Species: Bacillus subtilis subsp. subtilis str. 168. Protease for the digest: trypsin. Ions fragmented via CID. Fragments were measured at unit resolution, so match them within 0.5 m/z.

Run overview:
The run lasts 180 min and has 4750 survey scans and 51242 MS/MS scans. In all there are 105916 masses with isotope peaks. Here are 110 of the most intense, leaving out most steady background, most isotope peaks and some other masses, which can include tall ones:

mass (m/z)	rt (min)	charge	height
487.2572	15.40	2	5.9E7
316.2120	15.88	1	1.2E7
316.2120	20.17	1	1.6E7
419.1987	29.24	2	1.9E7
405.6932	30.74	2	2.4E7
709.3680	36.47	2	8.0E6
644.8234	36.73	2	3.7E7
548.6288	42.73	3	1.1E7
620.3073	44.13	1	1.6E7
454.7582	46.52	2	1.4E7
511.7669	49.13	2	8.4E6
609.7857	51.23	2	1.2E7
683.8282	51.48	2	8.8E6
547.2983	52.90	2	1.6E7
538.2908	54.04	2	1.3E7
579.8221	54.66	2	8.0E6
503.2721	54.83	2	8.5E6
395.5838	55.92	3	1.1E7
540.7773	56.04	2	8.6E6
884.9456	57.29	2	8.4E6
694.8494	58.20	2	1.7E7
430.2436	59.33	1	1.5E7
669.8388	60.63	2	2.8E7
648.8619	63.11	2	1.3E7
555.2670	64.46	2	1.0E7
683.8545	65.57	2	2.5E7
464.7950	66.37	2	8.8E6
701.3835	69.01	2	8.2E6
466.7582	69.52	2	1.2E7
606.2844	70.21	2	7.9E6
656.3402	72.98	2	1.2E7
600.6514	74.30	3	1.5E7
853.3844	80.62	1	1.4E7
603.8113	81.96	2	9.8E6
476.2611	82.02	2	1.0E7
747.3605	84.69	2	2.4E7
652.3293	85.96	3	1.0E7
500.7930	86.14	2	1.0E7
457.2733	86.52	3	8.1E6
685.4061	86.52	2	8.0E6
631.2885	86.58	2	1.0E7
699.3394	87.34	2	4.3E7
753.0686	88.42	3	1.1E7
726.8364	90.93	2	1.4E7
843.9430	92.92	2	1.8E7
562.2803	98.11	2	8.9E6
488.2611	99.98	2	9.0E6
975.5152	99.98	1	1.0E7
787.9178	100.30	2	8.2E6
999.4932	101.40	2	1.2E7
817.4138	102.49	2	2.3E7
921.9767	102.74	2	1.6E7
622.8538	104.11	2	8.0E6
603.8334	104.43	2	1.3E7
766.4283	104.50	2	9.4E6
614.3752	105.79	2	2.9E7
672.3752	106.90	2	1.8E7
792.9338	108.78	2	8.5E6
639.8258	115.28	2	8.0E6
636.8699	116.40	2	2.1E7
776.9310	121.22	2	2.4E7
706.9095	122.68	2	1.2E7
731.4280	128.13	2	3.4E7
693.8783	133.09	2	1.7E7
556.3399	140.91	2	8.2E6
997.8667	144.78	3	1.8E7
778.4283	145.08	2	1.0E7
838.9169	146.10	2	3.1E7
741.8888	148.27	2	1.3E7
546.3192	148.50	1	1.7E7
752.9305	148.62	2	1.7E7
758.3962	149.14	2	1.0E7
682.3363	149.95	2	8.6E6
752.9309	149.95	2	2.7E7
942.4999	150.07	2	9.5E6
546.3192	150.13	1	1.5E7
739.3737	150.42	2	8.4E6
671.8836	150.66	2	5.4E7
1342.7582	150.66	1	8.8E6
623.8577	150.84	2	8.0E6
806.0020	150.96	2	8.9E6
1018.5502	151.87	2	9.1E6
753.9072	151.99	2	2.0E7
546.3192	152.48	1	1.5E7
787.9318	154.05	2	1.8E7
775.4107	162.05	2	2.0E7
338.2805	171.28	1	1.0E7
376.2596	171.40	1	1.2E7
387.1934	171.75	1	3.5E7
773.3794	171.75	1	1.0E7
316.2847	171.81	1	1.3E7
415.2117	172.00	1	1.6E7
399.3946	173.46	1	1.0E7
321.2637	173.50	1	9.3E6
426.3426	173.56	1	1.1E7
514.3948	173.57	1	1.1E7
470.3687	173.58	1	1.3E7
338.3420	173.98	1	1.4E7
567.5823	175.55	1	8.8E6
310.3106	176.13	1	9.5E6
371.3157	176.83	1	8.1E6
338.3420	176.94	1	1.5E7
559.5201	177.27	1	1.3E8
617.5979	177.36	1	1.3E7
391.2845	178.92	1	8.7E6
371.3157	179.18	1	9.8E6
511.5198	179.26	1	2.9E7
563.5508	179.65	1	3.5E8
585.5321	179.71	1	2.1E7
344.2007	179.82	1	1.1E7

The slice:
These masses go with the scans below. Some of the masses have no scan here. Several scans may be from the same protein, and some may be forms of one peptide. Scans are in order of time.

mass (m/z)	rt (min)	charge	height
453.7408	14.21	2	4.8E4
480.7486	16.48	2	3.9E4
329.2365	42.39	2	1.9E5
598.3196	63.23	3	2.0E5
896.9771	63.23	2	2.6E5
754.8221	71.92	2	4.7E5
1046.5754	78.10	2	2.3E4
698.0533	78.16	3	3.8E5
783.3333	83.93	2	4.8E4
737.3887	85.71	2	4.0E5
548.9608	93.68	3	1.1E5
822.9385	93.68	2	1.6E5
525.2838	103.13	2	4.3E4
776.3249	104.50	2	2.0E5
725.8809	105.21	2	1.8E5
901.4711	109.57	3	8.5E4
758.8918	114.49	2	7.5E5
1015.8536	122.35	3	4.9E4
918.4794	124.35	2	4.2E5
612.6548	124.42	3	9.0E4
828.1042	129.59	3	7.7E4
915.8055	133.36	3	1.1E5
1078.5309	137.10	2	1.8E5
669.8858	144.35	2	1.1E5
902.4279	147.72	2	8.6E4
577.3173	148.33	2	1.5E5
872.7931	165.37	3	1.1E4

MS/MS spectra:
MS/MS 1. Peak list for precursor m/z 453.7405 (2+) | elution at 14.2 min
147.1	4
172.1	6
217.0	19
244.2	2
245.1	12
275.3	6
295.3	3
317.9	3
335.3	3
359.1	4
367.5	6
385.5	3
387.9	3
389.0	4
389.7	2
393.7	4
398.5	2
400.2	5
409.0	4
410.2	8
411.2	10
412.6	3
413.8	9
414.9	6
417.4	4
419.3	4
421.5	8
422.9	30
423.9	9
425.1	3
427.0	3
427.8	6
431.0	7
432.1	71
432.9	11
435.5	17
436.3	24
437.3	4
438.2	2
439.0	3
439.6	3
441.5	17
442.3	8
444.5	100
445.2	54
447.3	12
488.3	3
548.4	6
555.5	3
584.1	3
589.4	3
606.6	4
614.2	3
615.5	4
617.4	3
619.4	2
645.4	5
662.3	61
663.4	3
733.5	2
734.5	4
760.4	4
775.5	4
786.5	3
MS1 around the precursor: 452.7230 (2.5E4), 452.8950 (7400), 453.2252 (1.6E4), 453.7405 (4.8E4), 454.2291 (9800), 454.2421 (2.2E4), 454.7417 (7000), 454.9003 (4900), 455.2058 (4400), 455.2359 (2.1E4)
Matched peaks:
444.5,precursor-H2O++
662.3,y5+
217.0,a2+
245.1,b2+
548.4,y4+
760.4,b6+
147.1,y1+
359.1,b3+
419.3,y3+
775.5,y6+
488.3,b4+
589.4,b5+
663.4,y5+ iso1
ID: MINETK(+43.01)K
Probability: 0.80
Alternatives: another sequence or form 0.20

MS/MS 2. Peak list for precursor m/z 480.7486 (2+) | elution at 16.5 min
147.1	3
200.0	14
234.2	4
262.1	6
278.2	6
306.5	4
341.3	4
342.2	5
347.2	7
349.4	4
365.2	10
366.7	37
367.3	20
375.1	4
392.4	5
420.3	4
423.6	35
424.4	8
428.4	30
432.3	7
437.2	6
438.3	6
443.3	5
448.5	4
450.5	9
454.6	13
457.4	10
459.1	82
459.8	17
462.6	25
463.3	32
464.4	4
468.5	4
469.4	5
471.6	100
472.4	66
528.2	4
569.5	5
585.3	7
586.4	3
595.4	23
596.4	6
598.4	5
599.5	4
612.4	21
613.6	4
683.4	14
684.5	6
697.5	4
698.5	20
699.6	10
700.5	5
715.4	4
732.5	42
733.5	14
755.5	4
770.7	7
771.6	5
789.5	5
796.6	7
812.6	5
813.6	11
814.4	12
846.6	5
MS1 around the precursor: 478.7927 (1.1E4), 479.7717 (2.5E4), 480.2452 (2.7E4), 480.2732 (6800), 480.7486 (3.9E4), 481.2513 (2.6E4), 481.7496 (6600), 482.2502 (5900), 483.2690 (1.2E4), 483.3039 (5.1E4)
Matched peaks:
471.6,precursor-H2O++
423.6,y7++
595.4,y5-NH3+
612.4,y5+
698.5,b6-NH3+
683.4,y6+
814.4,b7+
457.4,y4-H2O+
699.6,b6-NH3+ iso1
347.2,y3+
278.2,b2+
684.5,y6+ iso1
846.6,y7+
715.4,b6+
613.6,y5+ iso1
147.1,y1+
ID: (+43.01)-AYAHQTVK
Probability: 0.85
Alternatives: another sequence or form 0.15

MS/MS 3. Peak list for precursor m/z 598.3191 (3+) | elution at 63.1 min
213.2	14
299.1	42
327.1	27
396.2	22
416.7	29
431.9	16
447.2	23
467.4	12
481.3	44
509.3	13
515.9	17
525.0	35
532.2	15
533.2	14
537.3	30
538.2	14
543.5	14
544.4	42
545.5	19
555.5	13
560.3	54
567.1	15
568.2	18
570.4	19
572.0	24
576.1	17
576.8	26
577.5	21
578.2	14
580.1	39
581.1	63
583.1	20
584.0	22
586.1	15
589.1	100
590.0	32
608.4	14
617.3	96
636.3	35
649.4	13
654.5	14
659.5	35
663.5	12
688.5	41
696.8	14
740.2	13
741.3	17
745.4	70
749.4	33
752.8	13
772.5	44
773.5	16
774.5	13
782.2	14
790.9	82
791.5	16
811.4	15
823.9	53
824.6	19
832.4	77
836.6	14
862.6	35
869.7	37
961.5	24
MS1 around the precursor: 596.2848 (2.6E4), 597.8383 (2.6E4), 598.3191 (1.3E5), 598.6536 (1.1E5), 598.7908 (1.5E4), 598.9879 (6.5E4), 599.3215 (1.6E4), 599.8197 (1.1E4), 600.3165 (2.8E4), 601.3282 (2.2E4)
Matched peaks:
589.1,b12++
617.3,y6+
790.9,y16++
832.4,y9+
745.4,y8+
560.3,y5+
823.9,b17++
481.3,b9++
544.4,b11-H2O++
688.5,y7+
862.6,b8+
525.0,b10++
416.7,y9++
961.5,b9+
515.9,b10-H2O++
741.3,y15++
608.4,b13-H2O++
213.2,b2+
663.5,b6+
ID: VIVSTYQAVSGAGNEAVK
Probability: 0.99

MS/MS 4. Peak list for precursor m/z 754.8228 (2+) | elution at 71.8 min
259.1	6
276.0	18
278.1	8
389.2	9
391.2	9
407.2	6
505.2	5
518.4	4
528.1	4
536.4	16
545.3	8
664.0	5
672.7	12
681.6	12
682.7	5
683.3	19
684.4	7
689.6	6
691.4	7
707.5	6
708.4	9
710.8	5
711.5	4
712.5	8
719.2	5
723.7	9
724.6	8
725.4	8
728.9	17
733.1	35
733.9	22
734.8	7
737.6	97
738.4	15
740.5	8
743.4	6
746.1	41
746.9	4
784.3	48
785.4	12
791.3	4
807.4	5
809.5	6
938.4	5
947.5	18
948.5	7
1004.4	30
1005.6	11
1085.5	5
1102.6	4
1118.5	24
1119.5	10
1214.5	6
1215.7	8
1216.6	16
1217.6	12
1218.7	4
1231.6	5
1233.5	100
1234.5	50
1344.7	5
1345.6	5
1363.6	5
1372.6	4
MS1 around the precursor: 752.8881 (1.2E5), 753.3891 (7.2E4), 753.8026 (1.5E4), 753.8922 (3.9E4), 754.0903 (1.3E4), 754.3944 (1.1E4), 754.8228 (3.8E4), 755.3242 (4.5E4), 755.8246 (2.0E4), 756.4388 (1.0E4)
Matched peaks:
1233.5,y10+
1234.5,y10+ iso1
784.3,y6+
746.1,precursor-H2O++
1004.4,y8+
1118.5,y9+
683.3,y5+
947.5,y7+
276.0,b2+
536.4,y4+
681.6,y11++
785.4,y6+ iso1
1005.6,y8+ iso1
1119.5,y9+ iso1
708.4,b6-NH3+
389.2,y3-H2O+
391.2,b3+
545.3,b5-NH3+
725.4,b6+
278.1,y2+
684.4,y5+ iso1
948.5,y7+ iso1
809.5,b7-NH3+
407.2,y3+
1214.5,b10-NH3+
259.1,b2-NH3+
505.2,b4+
1231.6,b10+
1085.5,b9-NH3+
1102.6,b9+
ID: FQDNGYTFEEMK
Probability: 0.99

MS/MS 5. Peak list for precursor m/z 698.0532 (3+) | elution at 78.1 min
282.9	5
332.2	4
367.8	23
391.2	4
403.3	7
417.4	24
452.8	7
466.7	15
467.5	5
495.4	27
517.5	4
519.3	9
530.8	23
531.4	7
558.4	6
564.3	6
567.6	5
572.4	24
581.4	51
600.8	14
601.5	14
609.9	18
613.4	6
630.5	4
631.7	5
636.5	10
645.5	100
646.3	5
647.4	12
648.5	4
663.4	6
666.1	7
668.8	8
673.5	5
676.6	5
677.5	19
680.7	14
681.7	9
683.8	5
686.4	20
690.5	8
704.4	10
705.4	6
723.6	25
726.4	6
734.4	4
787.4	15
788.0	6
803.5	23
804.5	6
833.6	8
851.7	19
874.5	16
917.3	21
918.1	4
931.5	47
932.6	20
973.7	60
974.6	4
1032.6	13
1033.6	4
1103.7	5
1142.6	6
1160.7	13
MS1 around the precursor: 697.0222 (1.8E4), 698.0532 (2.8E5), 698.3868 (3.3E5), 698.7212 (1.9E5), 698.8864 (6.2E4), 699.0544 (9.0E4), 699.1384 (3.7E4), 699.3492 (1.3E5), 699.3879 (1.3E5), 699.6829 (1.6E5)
Matched peaks:
645.5,b14++
973.7,b20++
581.4,b12++
931.5,y9+
495.4,b10++
723.6,b16++
417.4,b8++
367.8,b7++
530.8,b11++
803.5,y7+
917.3,b19++
851.7,b18++
609.9,b13++
874.5,y8+
787.4,b17++
466.7,b9++ or y9++
1032.6,y10+
1160.7,y12+
647.4,y5+
704.4,y6+
636.5,b14-H2O++
519.3,y4+
1142.6,y12-H2O+
663.4,b6+
564.3,b5+
804.5,y7+ iso1
705.4,y6+ iso1
1103.7,y11+
282.9,b5++
648.5,y5+ iso1
391.2,y3+
332.2,b6++
1033.6,y10+ iso1
734.4,b7+
ID: (+43.01)-GRGLHVAVVGATGAVGQQMLK
Probability: 0.85
Alternatives: another sequence or form 0.15

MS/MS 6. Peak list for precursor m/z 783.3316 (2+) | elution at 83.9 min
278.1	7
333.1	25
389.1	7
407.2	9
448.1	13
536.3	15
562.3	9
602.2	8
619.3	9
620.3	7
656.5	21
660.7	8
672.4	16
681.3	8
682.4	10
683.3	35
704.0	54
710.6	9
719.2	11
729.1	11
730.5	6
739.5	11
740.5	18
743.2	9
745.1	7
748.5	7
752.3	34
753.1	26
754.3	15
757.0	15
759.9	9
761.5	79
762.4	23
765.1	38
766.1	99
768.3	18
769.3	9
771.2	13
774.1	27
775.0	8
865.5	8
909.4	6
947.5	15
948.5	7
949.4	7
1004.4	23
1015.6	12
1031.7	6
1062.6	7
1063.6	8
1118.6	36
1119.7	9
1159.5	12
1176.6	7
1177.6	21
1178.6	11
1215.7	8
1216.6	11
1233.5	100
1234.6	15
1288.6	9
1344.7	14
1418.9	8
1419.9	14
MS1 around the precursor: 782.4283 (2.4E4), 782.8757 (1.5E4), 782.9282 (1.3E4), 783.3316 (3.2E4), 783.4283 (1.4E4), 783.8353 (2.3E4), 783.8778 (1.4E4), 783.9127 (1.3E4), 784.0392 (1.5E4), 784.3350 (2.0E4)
Against scan 4, the neutral mass is about 57.02 Da heavier. The peaks in common include scan 4's y3+, y4+, y5+, y7+, y8+, y9+, y10+ and y11++. Shifted by that mass: that scan's b2+ to 333.1, b3+ to 448.1, b4+ to 562.3, b9+ to 1159.5, b10+ to 1288.6.
Matched peaks:
1233.5,y10+
1118.6,y9+
683.3,y5+
333.1,b2+
1004.4,y8+
672.4,y11-H2O++
947.5,y7+
1234.6,y10+ iso1
536.3,y4+
754.3,a6+
448.1,b3+
1159.5,b9+
562.3,b4+
619.3,b5+
407.2,y3+
1288.6,b10+
1119.7,y9+ iso1
1215.7,y10-H2O+
602.2,b5-NH3+
681.3,y11++
278.1,y2+
389.1,y3-H2O+
948.5,y7+ iso1
ID: (+57.02)-FQDNGYTFEEMK
Probability: 0.70
Alternatives: another sequence or form 0.30

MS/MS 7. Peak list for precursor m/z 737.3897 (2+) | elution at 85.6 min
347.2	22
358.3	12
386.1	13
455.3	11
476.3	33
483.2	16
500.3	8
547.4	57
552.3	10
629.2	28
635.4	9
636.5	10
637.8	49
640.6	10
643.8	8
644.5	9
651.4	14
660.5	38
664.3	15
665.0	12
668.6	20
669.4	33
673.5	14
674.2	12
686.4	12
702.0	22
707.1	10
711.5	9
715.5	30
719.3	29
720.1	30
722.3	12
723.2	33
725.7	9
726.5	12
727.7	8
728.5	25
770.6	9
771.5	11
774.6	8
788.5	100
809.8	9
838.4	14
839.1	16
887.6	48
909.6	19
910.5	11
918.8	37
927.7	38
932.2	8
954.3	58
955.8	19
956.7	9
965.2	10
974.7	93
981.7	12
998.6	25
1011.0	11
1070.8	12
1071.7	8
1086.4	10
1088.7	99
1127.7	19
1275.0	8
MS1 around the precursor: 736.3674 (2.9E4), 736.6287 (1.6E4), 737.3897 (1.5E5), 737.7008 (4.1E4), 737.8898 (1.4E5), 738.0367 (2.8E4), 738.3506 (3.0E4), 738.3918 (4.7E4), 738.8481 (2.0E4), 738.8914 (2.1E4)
Matched peaks:
788.5,y7+
1088.7,y10+
974.7,y9+
547.4,y5+
637.8,y11++
887.6,y8+
660.5,y6+
476.3,y4+
669.4,b7-NH3+
998.6,b10+
728.5,precursor-H2O++
347.2,y3+
1127.7,b11+
909.6,b9-H2O+
483.2,b5-NH3+
673.5,y12++
686.4,b7+
358.3,a4+
771.5,y7-NH3+
770.6,y7-H2O+
500.3,b5+
ID: GAAWNSVQIAESLK
Probability: 0.99

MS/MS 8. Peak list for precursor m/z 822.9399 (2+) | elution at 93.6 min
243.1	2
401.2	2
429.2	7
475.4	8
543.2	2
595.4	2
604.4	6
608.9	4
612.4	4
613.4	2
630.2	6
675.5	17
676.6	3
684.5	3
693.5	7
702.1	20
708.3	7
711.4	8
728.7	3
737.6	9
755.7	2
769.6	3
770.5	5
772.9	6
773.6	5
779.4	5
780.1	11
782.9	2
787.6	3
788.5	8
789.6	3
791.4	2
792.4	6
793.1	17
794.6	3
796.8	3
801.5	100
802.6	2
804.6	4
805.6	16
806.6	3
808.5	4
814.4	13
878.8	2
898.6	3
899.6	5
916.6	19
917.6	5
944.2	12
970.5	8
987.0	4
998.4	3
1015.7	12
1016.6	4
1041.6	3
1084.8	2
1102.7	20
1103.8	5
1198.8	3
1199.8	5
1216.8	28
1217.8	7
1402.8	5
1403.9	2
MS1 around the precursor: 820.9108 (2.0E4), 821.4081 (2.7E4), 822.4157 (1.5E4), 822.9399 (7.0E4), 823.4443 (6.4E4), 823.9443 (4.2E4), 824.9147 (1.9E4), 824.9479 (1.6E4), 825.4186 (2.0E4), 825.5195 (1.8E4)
Matched peaks:
1216.8,y11+
1102.7,y10+
702.1,y12++
916.6,y8+
675.5,y6+
1015.7,y9+
737.6,y13++
711.4,b7-H2O+
475.4,y4+
788.5,y7+
970.5,b9+
429.2,b4+
1217.8,y11+ iso1
630.2,b6+
604.4,y5+
917.6,y8+ iso1
1402.8,y12+
1199.8,y11-NH3+
770.5,y7-H2O+
1103.8,y10+ iso1
899.6,y8-NH3+
608.9,y11++
612.4,b6-H2O+
1016.6,y9+ iso1
898.6,y8-H2O+
676.6,y6+ iso1
789.6,y7+ iso1
1041.6,b10+
243.1,b3+
401.2,a4+
543.2,b5+
1403.9,y12+ iso1
ID: (+43.01)-GAAWNSVQIAESLKK
Probability: 0.85
Alternatives: another sequence or form 0.15

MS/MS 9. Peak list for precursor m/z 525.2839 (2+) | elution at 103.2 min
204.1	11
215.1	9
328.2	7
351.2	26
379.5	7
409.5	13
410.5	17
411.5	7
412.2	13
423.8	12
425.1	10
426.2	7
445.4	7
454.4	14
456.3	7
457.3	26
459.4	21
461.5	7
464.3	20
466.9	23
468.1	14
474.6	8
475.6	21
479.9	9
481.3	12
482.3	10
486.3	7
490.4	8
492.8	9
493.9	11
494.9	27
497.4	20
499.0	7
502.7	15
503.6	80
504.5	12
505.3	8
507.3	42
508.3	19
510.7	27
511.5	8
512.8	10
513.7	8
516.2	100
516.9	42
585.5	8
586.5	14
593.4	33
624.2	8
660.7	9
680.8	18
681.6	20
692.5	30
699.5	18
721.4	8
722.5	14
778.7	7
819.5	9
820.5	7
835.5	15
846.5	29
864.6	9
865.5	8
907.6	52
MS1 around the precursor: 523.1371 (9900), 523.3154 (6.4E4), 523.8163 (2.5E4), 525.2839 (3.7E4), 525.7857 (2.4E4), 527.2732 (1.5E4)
Matched peaks:
516.2,precursor-H2O++
907.6,y8+
593.4,y5+
692.5,y6+
846.5,b7+
351.2,y3+
457.3,b4+
464.3,y4+
681.6,b6-H2O+
699.5,b6+
586.5,b5+
454.4,y8++
204.1,y2+
ID: (+43.01)-VSQVELFGK
Probability: 0.85
Alternatives: another sequence or form 0.15

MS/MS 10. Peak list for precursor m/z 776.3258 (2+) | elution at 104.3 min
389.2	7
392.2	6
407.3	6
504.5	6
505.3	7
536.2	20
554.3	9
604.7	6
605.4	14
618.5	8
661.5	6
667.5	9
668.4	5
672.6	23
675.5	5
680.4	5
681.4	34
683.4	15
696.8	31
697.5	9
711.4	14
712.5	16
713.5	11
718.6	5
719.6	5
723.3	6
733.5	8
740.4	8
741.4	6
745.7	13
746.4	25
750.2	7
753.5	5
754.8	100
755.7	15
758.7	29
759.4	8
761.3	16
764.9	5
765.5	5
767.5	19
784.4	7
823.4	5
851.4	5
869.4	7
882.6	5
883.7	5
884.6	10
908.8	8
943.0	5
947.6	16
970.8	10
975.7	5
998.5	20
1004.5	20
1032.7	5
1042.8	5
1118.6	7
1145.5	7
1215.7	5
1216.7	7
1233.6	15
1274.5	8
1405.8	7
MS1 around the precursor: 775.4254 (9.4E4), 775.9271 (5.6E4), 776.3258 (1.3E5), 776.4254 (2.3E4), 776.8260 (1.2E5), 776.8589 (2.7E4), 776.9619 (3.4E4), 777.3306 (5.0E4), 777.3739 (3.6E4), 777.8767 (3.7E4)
Against scan 4, this peptide measures about 43.01 Da heavier. Shared peaks include scan 4's y4+, y5+, y6+, y7+, y8+, y9+, y10+ and y11++. Moved by the same mass: scan 4's b9+ to 1145.5, b10+ to 1274.5.
Matched peaks:
681.4,y11++
672.6,y11-H2O++
536.2,y4+
1004.5,y8+
998.5,b8-H2O+
947.6,y7+
683.4,y5+
1233.6,y10+
605.4,b5+
740.4,a6+
1274.5,b10+
1145.5,b9+
784.4,y6+
1118.6,y9+
389.2,y3-H2O+
869.4,b7+
1216.7,y10-NH3+
407.3,y3+
851.4,b7-H2O+
1215.7,y10-H2O+
ID: (+43.01)-FQDNGYTFEEMK
Probability: 0.85
Alternatives: another sequence or form 0.15

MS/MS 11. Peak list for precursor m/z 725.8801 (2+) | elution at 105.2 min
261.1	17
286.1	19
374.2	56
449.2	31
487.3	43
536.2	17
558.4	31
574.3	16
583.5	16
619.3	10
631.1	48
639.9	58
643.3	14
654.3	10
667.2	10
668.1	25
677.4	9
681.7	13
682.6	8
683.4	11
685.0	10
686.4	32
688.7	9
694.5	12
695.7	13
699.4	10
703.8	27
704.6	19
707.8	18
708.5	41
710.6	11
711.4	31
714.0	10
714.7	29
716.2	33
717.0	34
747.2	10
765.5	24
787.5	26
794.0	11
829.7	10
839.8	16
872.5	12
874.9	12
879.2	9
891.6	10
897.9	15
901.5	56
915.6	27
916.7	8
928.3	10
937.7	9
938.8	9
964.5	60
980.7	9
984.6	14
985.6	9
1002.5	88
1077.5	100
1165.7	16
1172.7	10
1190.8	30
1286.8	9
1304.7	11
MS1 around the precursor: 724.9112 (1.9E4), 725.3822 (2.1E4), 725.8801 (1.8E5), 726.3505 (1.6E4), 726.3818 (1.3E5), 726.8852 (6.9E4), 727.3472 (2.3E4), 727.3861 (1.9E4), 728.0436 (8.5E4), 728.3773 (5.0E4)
Matched peaks:
1077.5,b9+
1002.5,y9+
964.5,b8+
639.9,y11++
374.2,y3+
487.3,y4+
717.0,precursor-H2O++
686.4,y6+
449.2,b3+
558.4,y5+
915.6,y8+
787.5,y7+
765.5,b6+
286.1,b2+
536.2,b4+
261.1,y2+
583.5,y10++
1165.7,y10+
1304.7,b11+
916.7,y8+ iso1
ID: (+43.01)-ELYSQTQAILNK
Probability: 0.90

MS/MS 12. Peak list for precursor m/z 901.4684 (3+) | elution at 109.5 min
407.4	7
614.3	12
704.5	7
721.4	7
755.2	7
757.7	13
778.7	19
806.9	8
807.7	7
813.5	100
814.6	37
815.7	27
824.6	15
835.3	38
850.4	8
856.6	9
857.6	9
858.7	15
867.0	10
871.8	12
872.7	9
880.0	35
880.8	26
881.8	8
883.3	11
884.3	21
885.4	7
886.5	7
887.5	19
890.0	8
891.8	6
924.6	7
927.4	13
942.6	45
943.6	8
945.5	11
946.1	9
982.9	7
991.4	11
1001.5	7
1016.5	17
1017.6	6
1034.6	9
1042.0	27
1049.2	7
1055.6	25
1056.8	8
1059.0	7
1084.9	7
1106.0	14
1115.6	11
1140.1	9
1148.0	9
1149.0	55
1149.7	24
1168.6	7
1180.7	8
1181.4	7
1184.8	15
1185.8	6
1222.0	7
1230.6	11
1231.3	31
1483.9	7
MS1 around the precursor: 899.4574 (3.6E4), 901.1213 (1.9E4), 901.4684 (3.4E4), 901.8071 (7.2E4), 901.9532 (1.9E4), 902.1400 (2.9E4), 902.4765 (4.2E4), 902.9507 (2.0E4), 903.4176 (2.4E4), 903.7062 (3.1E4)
Matched peaks:
813.5,y7+
1149.0,y20++
942.6,y8+
835.3,y14++
814.6,y7+ iso1
1042.0,y18++
1055.6,y9+
778.7,y13++
1016.5,b9-H2O+
824.6,b14++
858.7,y22+++
1184.8,y10+
1106.0,y19++
927.4,y16++
1230.6,y21++
945.5,b16++
991.4,y17++
1140.1,y20-H2O++
1034.6,b9+
943.6,y8+ iso1
1180.7,b20++
850.4,b7+
1056.8,y9+ iso1
704.5,b6-H2O+
721.4,y12++
407.4,y7++
924.6,y8-H2O+
891.8,y15++
1185.8,y10+ iso1
ID: ELYSQTQAILNKEEIEPEIMPVK
Probability: 0.99

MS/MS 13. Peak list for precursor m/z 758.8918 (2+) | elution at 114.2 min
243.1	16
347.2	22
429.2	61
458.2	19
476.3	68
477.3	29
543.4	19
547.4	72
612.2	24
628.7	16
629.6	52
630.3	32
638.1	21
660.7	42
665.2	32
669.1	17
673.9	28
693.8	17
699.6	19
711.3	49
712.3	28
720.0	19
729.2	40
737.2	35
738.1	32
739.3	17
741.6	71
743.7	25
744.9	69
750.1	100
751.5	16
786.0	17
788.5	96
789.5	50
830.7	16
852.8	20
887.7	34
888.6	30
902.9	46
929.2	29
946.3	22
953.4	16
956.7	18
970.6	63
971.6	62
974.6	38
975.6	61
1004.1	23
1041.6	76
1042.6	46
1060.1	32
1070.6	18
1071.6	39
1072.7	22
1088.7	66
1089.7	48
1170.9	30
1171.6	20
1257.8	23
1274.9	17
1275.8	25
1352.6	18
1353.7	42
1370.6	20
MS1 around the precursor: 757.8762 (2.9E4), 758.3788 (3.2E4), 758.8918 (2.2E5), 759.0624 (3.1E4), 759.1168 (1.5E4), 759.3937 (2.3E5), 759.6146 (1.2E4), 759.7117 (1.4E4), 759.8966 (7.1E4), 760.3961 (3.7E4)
Relative to scan 7, this peptide measures about 43.00 Da heavier. Shared peaks include scan 7's y4+, y5+, y6+, y7+, y8+, y9+, y10+ and y11++. Moved by the same mass: scan 7's b5+ to 543.4, b7+ to 729.2, b10+ to 1041.6, b11+ to 1170.9.
Matched peaks:
750.1,precursor-H2O++
788.5,y7+
1041.6,b10+
547.4,y5+
476.3,y4+
1088.7,y10+
970.6,b9+
429.2,b4+
789.5,y7+ iso1
1089.7,y10+ iso1
1042.6,b10+ iso1
660.7,y6+
729.2,b7+
974.6,y9+
887.7,y8+
630.3,b6+
1170.9,b11+
477.3,y4+ iso1
612.2,b6-H2O+
1257.8,b12+ or y11-NH3+
347.2,y3+
638.1,y11++
1370.6,b13+
543.4,b5+
1352.6,b13-H2O+
1070.6,y10-H2O+
956.7,y9-H2O+
1274.9,y11+
243.1,b3+
953.4,b9-NH3+
ID: (+43.01)-GAAWNSVQIAESLK
Probability: 0.85
Alternatives: another sequence or form 0.15

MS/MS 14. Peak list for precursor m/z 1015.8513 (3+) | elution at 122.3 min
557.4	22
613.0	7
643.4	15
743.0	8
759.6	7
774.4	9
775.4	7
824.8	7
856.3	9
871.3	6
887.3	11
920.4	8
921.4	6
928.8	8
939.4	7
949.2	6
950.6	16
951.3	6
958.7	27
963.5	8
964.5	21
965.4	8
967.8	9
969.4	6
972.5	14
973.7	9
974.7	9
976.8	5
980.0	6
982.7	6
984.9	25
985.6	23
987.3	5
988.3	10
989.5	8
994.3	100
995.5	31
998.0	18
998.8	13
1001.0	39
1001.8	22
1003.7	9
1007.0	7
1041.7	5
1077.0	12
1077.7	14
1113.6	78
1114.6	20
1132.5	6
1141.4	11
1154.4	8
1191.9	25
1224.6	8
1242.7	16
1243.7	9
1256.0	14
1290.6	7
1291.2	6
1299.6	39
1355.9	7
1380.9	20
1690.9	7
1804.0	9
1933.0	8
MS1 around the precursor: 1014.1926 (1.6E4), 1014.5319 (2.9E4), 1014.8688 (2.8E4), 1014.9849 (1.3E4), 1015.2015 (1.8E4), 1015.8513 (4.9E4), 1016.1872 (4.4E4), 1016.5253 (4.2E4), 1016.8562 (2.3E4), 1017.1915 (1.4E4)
Matched peaks:
1113.6,y10+
1299.6,y23++
1191.9,y21++
984.9,y17++
557.4,y10++
964.5,b8+
1114.6,y10+ iso1
1380.9,y24++
1242.7,y11+
643.4,y6+
1256.0,y22++
1077.0,y19++
887.3,y8+
1141.4,y20++
774.4,y7+
1804.0,b15+
1243.7,y11+ iso1
965.4,b8+ iso1
743.0,y13++
1933.0,b16+
1224.6,y11-H2O+
1690.9,b14+
871.3,y15++
1041.7,y18++
ID: (+43.01)-ELYSQTQAILNKEEIEPEIMPVKGDK
Probability: 0.85
Alternatives: another sequence or form 0.15

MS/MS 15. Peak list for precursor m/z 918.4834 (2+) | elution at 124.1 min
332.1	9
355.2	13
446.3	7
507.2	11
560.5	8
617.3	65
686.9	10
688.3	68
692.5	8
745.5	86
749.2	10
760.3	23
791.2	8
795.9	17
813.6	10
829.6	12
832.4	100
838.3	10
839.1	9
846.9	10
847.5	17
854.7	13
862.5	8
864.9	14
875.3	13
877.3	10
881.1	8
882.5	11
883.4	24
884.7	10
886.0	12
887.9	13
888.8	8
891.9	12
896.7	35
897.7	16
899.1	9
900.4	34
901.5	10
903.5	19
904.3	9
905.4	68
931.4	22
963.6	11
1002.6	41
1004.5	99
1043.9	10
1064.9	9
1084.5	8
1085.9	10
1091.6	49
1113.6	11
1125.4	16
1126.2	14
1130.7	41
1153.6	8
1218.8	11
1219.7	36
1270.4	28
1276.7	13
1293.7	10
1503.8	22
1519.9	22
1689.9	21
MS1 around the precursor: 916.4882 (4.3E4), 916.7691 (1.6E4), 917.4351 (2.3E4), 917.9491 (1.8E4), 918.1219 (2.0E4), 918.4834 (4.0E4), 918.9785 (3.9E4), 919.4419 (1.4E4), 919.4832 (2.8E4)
Against scan 3, the neutral mass is about 43.02 Da heavier. The peaks in common include that scan's y5+, y6+, y7+, y8+, y9+ and y16++. Shifted by that mass: scan 3's b8+ to 905.4, b9+ to 1004.5.
Matched peaks:
832.4,y9+
1004.5,b9+
745.5,y8+
905.4,b8+
688.3,y7+
617.3,y6+
1091.6,b10+
1002.6,y11+
1130.7,y12+
1219.7,b12+
1519.9,b15+
1689.9,b17+
847.5,y17++
355.2,b3+
1276.7,b13+
1113.6,y12-NH3+
1293.7,y13+
560.5,y5+
791.2,y16++
446.3,y4+
ID: (+43.01)-VIVSTYQAVSGAGNEAVK
Probability: 0.90

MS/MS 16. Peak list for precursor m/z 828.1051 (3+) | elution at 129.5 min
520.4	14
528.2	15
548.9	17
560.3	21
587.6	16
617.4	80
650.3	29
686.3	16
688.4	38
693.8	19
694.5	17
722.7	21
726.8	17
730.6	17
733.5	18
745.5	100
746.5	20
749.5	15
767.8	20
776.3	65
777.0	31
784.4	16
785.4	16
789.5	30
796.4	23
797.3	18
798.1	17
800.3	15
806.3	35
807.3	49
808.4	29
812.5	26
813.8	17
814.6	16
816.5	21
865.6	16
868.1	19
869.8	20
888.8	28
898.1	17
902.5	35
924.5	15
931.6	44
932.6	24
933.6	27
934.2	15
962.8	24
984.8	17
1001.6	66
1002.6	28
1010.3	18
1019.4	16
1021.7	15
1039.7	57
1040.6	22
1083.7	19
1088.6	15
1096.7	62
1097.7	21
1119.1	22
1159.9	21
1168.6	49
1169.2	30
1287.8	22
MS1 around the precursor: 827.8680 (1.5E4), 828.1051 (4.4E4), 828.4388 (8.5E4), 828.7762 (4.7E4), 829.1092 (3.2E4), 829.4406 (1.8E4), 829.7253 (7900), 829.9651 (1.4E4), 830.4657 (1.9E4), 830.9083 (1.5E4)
Against scan 15, this peptide measures about 646.34 Da heavier. The peaks in common include scan 15's y5+, y6+, y7+, y8+ and y11+. Shifted by that mass: scan 15's b3+ to 1001.6 (b9+ here).
Matched peaks:
745.5,y8+
617.4,y6+
1001.6,b9+
776.3,b14++
1168.6,b23++
931.6,y10+
688.4,y7+
902.5,b8+
789.5,b7+
1002.6,y11+
933.6,b18++
932.6,y10+ iso1
1119.1,b22++
560.3,y5+
746.5,y8+ iso1
869.8,b16++
1083.7,b21++
898.1,b17++
1088.6,b10+
ID: (+43.01)-AYGLNKVIVSTYQAVSGAGNEAVK
Probability: 0.60
Alternatives: AYGLNK(+43.01)VIVSTYQAVSGAGNEAVK 0.10; another sequence or form 0.30
Same sequence; the site is what is uncertain.

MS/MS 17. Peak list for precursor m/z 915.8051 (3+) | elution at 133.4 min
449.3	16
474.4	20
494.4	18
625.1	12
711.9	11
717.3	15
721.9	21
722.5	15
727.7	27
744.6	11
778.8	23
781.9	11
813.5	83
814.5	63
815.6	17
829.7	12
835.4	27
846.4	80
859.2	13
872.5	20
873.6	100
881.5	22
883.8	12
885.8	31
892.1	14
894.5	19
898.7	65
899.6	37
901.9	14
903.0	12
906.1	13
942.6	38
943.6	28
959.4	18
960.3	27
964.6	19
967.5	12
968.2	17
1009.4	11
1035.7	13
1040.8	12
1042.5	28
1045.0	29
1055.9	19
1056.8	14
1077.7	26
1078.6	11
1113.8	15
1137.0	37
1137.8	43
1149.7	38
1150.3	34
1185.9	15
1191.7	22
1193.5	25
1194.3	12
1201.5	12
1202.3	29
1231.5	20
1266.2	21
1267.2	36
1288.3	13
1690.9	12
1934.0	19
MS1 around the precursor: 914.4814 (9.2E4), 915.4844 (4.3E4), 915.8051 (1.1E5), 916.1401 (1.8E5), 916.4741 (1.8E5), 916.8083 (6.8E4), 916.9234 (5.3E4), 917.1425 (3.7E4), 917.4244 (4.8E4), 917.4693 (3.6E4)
Against scan 12, this peptide measures about 43.01 Da heavier. The peaks in common include that scan's y7+, y8+, y9+, y12++, y13++ and y14++. Moved by the same mass, divided by the ion's charge: scan 12's b9+ to 1077.7, b20++ to 1202.3.
Matched peaks:
813.5,y7+
942.6,y8+
1137.0,b19++
1202.3,b20++
943.6,y8+ iso1
835.4,y14++
1077.7,b9+
778.8,y13++
721.9,y12++
474.4,y4+
964.6,b8+
1055.9,y9+
449.3,b3+
717.3,b12++
1056.8,y9+ iso1
1690.9,b14+
1078.6,b9+ iso1
781.9,b13++
ID: (+43.01)-ELYSQTQAILNKEEIEPEIMPVK
Probability: 0.80
Alternatives: another sequence or form 0.20

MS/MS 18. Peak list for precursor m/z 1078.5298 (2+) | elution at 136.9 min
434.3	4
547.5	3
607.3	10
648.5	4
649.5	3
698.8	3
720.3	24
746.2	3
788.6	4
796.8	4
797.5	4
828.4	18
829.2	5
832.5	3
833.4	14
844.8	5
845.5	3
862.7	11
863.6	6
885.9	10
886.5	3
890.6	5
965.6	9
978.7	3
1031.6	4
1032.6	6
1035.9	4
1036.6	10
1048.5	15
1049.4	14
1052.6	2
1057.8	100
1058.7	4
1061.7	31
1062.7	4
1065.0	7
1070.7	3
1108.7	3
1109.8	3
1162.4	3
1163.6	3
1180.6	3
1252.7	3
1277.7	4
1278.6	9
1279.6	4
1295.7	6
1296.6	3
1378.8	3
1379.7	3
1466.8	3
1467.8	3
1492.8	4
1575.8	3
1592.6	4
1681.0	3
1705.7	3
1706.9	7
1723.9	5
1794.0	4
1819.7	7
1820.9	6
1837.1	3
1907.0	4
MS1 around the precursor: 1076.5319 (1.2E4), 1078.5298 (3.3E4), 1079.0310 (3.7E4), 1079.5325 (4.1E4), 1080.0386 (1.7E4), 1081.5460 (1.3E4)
Matched peaks:
1048.5,b8+
862.7,y8+
885.9,y15++
863.6,y8+ iso1
434.3,y4+
648.5,y6+
1031.6,b8-NH3+
1592.6,b13-NH3+
547.5,y5+
1705.7,b14-NH3+
845.5,y8-NH3+
1108.7,y10+
1162.4,b9-NH3+
ID: (+43.01)-TLEDRNFEMDTLTLLSSK
Probability: 0.40
Alternatives: another sequence or form 0.60

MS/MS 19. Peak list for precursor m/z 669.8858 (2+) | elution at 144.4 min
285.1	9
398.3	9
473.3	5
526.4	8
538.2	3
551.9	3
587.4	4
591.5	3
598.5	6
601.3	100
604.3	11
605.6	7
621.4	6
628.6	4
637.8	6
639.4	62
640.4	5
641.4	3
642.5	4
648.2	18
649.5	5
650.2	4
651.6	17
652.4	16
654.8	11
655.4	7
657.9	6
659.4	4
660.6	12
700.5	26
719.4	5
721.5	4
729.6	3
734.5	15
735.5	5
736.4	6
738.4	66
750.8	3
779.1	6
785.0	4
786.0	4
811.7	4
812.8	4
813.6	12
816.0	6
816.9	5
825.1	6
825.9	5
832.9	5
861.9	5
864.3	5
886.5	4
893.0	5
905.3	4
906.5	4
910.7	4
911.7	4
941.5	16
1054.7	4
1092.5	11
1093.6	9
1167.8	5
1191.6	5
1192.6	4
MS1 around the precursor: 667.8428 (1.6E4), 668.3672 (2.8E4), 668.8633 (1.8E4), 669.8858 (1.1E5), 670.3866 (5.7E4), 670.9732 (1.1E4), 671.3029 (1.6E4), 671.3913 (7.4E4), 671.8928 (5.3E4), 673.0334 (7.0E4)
Matched peaks:
601.3,y5+
738.4,b6+
639.4,b5+
700.5,y6+
941.5,y8+
813.6,y7+
285.1,b2+
398.3,b3+
526.4,b4+
621.4,b5-H2O+
1167.8,y10+
640.4,b5+ iso1
721.5,b6-NH3+
1054.7,y9+
ID: (+43.01)-QLLQLVPEDLK
Probability: 0.90

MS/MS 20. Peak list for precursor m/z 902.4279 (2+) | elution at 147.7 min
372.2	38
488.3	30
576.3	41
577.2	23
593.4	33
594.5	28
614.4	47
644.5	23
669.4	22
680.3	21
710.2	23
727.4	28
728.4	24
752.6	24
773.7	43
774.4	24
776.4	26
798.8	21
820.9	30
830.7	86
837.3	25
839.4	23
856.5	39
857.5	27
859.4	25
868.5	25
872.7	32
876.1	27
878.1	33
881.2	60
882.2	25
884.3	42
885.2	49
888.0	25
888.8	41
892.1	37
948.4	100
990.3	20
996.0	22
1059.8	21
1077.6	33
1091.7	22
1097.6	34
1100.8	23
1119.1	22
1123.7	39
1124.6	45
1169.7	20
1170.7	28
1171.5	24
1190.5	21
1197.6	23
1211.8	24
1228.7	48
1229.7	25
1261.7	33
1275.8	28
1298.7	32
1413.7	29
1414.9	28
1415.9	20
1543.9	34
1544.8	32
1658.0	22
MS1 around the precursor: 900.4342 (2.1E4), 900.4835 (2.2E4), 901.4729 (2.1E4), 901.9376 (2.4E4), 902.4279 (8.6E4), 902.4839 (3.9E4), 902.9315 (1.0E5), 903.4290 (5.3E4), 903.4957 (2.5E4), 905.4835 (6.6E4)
Matched peaks: none
ID: not identified

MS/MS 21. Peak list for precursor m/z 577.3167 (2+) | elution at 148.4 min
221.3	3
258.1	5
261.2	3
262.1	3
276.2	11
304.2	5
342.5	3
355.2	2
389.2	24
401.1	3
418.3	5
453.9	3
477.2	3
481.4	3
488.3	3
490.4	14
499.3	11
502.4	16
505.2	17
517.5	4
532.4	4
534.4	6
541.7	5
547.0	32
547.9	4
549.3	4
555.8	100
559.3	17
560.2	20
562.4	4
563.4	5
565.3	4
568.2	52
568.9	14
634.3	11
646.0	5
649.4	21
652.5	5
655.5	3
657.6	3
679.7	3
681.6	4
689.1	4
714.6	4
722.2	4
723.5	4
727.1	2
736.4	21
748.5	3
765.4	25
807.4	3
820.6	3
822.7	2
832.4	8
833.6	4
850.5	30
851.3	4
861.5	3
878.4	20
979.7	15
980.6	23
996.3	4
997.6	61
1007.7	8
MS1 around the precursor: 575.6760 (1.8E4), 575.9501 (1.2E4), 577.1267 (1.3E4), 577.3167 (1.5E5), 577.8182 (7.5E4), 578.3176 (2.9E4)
Matched peaks:
997.6,y8+
568.2,precursor-H2O++
850.5,y7+
765.4,b6+
389.2,y3+
980.6,y8-NH3+
649.4,y5+
736.4,y6+
878.4,b7+
505.2,b4+
502.4,y4+
490.4,y8-H2O++
276.2,y2+ or a2+
634.3,b5-H2O+
499.3,y8++
1007.7,b8+
832.4,y7-H2O+
258.1,y2-H2O+
304.2,b2+
418.3,b3+
851.3,y7+ iso1
833.6,y7-H2O+ iso1
477.2,a4+
488.3,b4-NH3+
401.1,b3-NH3+
861.5,b7-NH3+
ID: (+43.01)-LFNSFLIEK
Probability: 0.85
Alternatives: another sequence or form 0.15

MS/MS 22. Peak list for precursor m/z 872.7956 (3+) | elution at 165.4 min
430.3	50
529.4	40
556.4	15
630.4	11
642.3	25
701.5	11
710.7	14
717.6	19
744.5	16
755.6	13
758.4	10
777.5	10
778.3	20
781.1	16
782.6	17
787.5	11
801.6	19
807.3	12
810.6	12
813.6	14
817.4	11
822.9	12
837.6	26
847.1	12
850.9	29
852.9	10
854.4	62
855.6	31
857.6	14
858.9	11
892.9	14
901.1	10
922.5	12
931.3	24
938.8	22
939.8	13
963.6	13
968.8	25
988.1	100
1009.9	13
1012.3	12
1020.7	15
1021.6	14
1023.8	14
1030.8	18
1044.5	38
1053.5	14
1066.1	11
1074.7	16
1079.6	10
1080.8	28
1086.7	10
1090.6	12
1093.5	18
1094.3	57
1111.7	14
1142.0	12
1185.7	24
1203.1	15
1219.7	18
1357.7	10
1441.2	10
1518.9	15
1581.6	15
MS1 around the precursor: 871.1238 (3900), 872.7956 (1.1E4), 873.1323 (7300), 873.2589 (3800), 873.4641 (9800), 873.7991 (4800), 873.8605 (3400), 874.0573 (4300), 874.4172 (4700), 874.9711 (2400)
Matched peaks:
988.1,b17++
1094.3,b19++
430.3,y4+
529.4,y5+
1044.5,b18++
642.3,y6+
1219.7,b10+
1518.9,b13+
710.7,b12++
755.6,y7+
1090.6,b9+
817.4,b14++
701.5,b12-H2O++
ID: (+43.01)-IGEETFRTLETVVDDILLVPEGK
Probability: 0.35
Alternatives: another sequence or form 0.65

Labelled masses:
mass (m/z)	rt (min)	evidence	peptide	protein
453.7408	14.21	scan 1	MINETK(+43.01)K (uncertain)	asd, if the peptide is right
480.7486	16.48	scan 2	(+43.01)-AYAHQTVK	topB
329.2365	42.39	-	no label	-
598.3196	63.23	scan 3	VIVSTYQAVSGAGNEAVK	asd
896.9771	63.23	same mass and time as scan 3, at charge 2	VIVSTYQAVSGAGNEAVK	asd
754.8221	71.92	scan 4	FQDNGYTFEEMK	asd
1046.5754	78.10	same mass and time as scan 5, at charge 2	(+43.01)-GRGLHVAVVGATGAVGQQMLK	asd
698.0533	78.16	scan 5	(+43.01)-GRGLHVAVVGATGAVGQQMLK	asd
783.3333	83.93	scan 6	(+57.02)-FQDNGYTFEEMK (uncertain)	asd, if the peptide is right
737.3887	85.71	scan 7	GAAWNSVQIAESLK	asd
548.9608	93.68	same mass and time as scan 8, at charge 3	(+43.01)-GAAWNSVQIAESLKK	asd
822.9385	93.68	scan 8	(+43.01)-GAAWNSVQIAESLKK	asd
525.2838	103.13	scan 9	(+43.01)-VSQVELFGK	ilvA
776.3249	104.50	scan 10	(+43.01)-FQDNGYTFEEMK	asd
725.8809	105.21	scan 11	(+43.01)-ELYSQTQAILNK	asd
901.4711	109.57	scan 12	ELYSQTQAILNKEEIEPEIMPVK	asd
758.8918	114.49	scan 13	(+43.01)-GAAWNSVQIAESLK	asd
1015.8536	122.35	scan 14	(+43.01)-ELYSQTQAILNKEEIEPEIMPVKGDK	asd
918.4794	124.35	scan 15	(+43.01)-VIVSTYQAVSGAGNEAVK	asd
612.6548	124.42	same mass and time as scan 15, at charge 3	(+43.01)-VIVSTYQAVSGAGNEAVK	asd
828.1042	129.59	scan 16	(+43.01)-AYGLNKVIVSTYQAVSGAGNEAVK (uncertain)	asd, if the peptide is right
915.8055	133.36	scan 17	(+43.01)-ELYSQTQAILNKEEIEPEIMPVK (uncertain)	asd, if the peptide is right
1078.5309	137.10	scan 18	(+43.01)-TLEDRNFEMDTLTLLSSK (only a guess)	asd, if the peptide is right
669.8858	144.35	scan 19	(+43.01)-QLLQLVPEDLK	topB
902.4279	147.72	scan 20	no label	-
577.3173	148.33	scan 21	(+43.01)-LFNSFLIEK	topB
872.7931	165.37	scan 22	(+43.01)-IGEETFRTLETVVDDILLVPEGK (only a guess)	ilvA, if the peptide is right

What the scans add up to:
- Scans 2, 19 and 21: 3 peptides of DNA topoisomerase 3 (topB, P96583). These scans cover residues 525-533, 546-556 and 587-594 of its 727 residues.
- Scans 3, 4, 5, 7, 8, 10, 11, 12, 13, 14 and 15: 8 peptides of Aspartate-semialdehyde dehydrogenase (asd, Q04797). These scans cover residues 2-22, 151-194, 210-221 and 328-342 of its 346 residues. Scans 1, 6, 16, 17 and 18 may belong here too.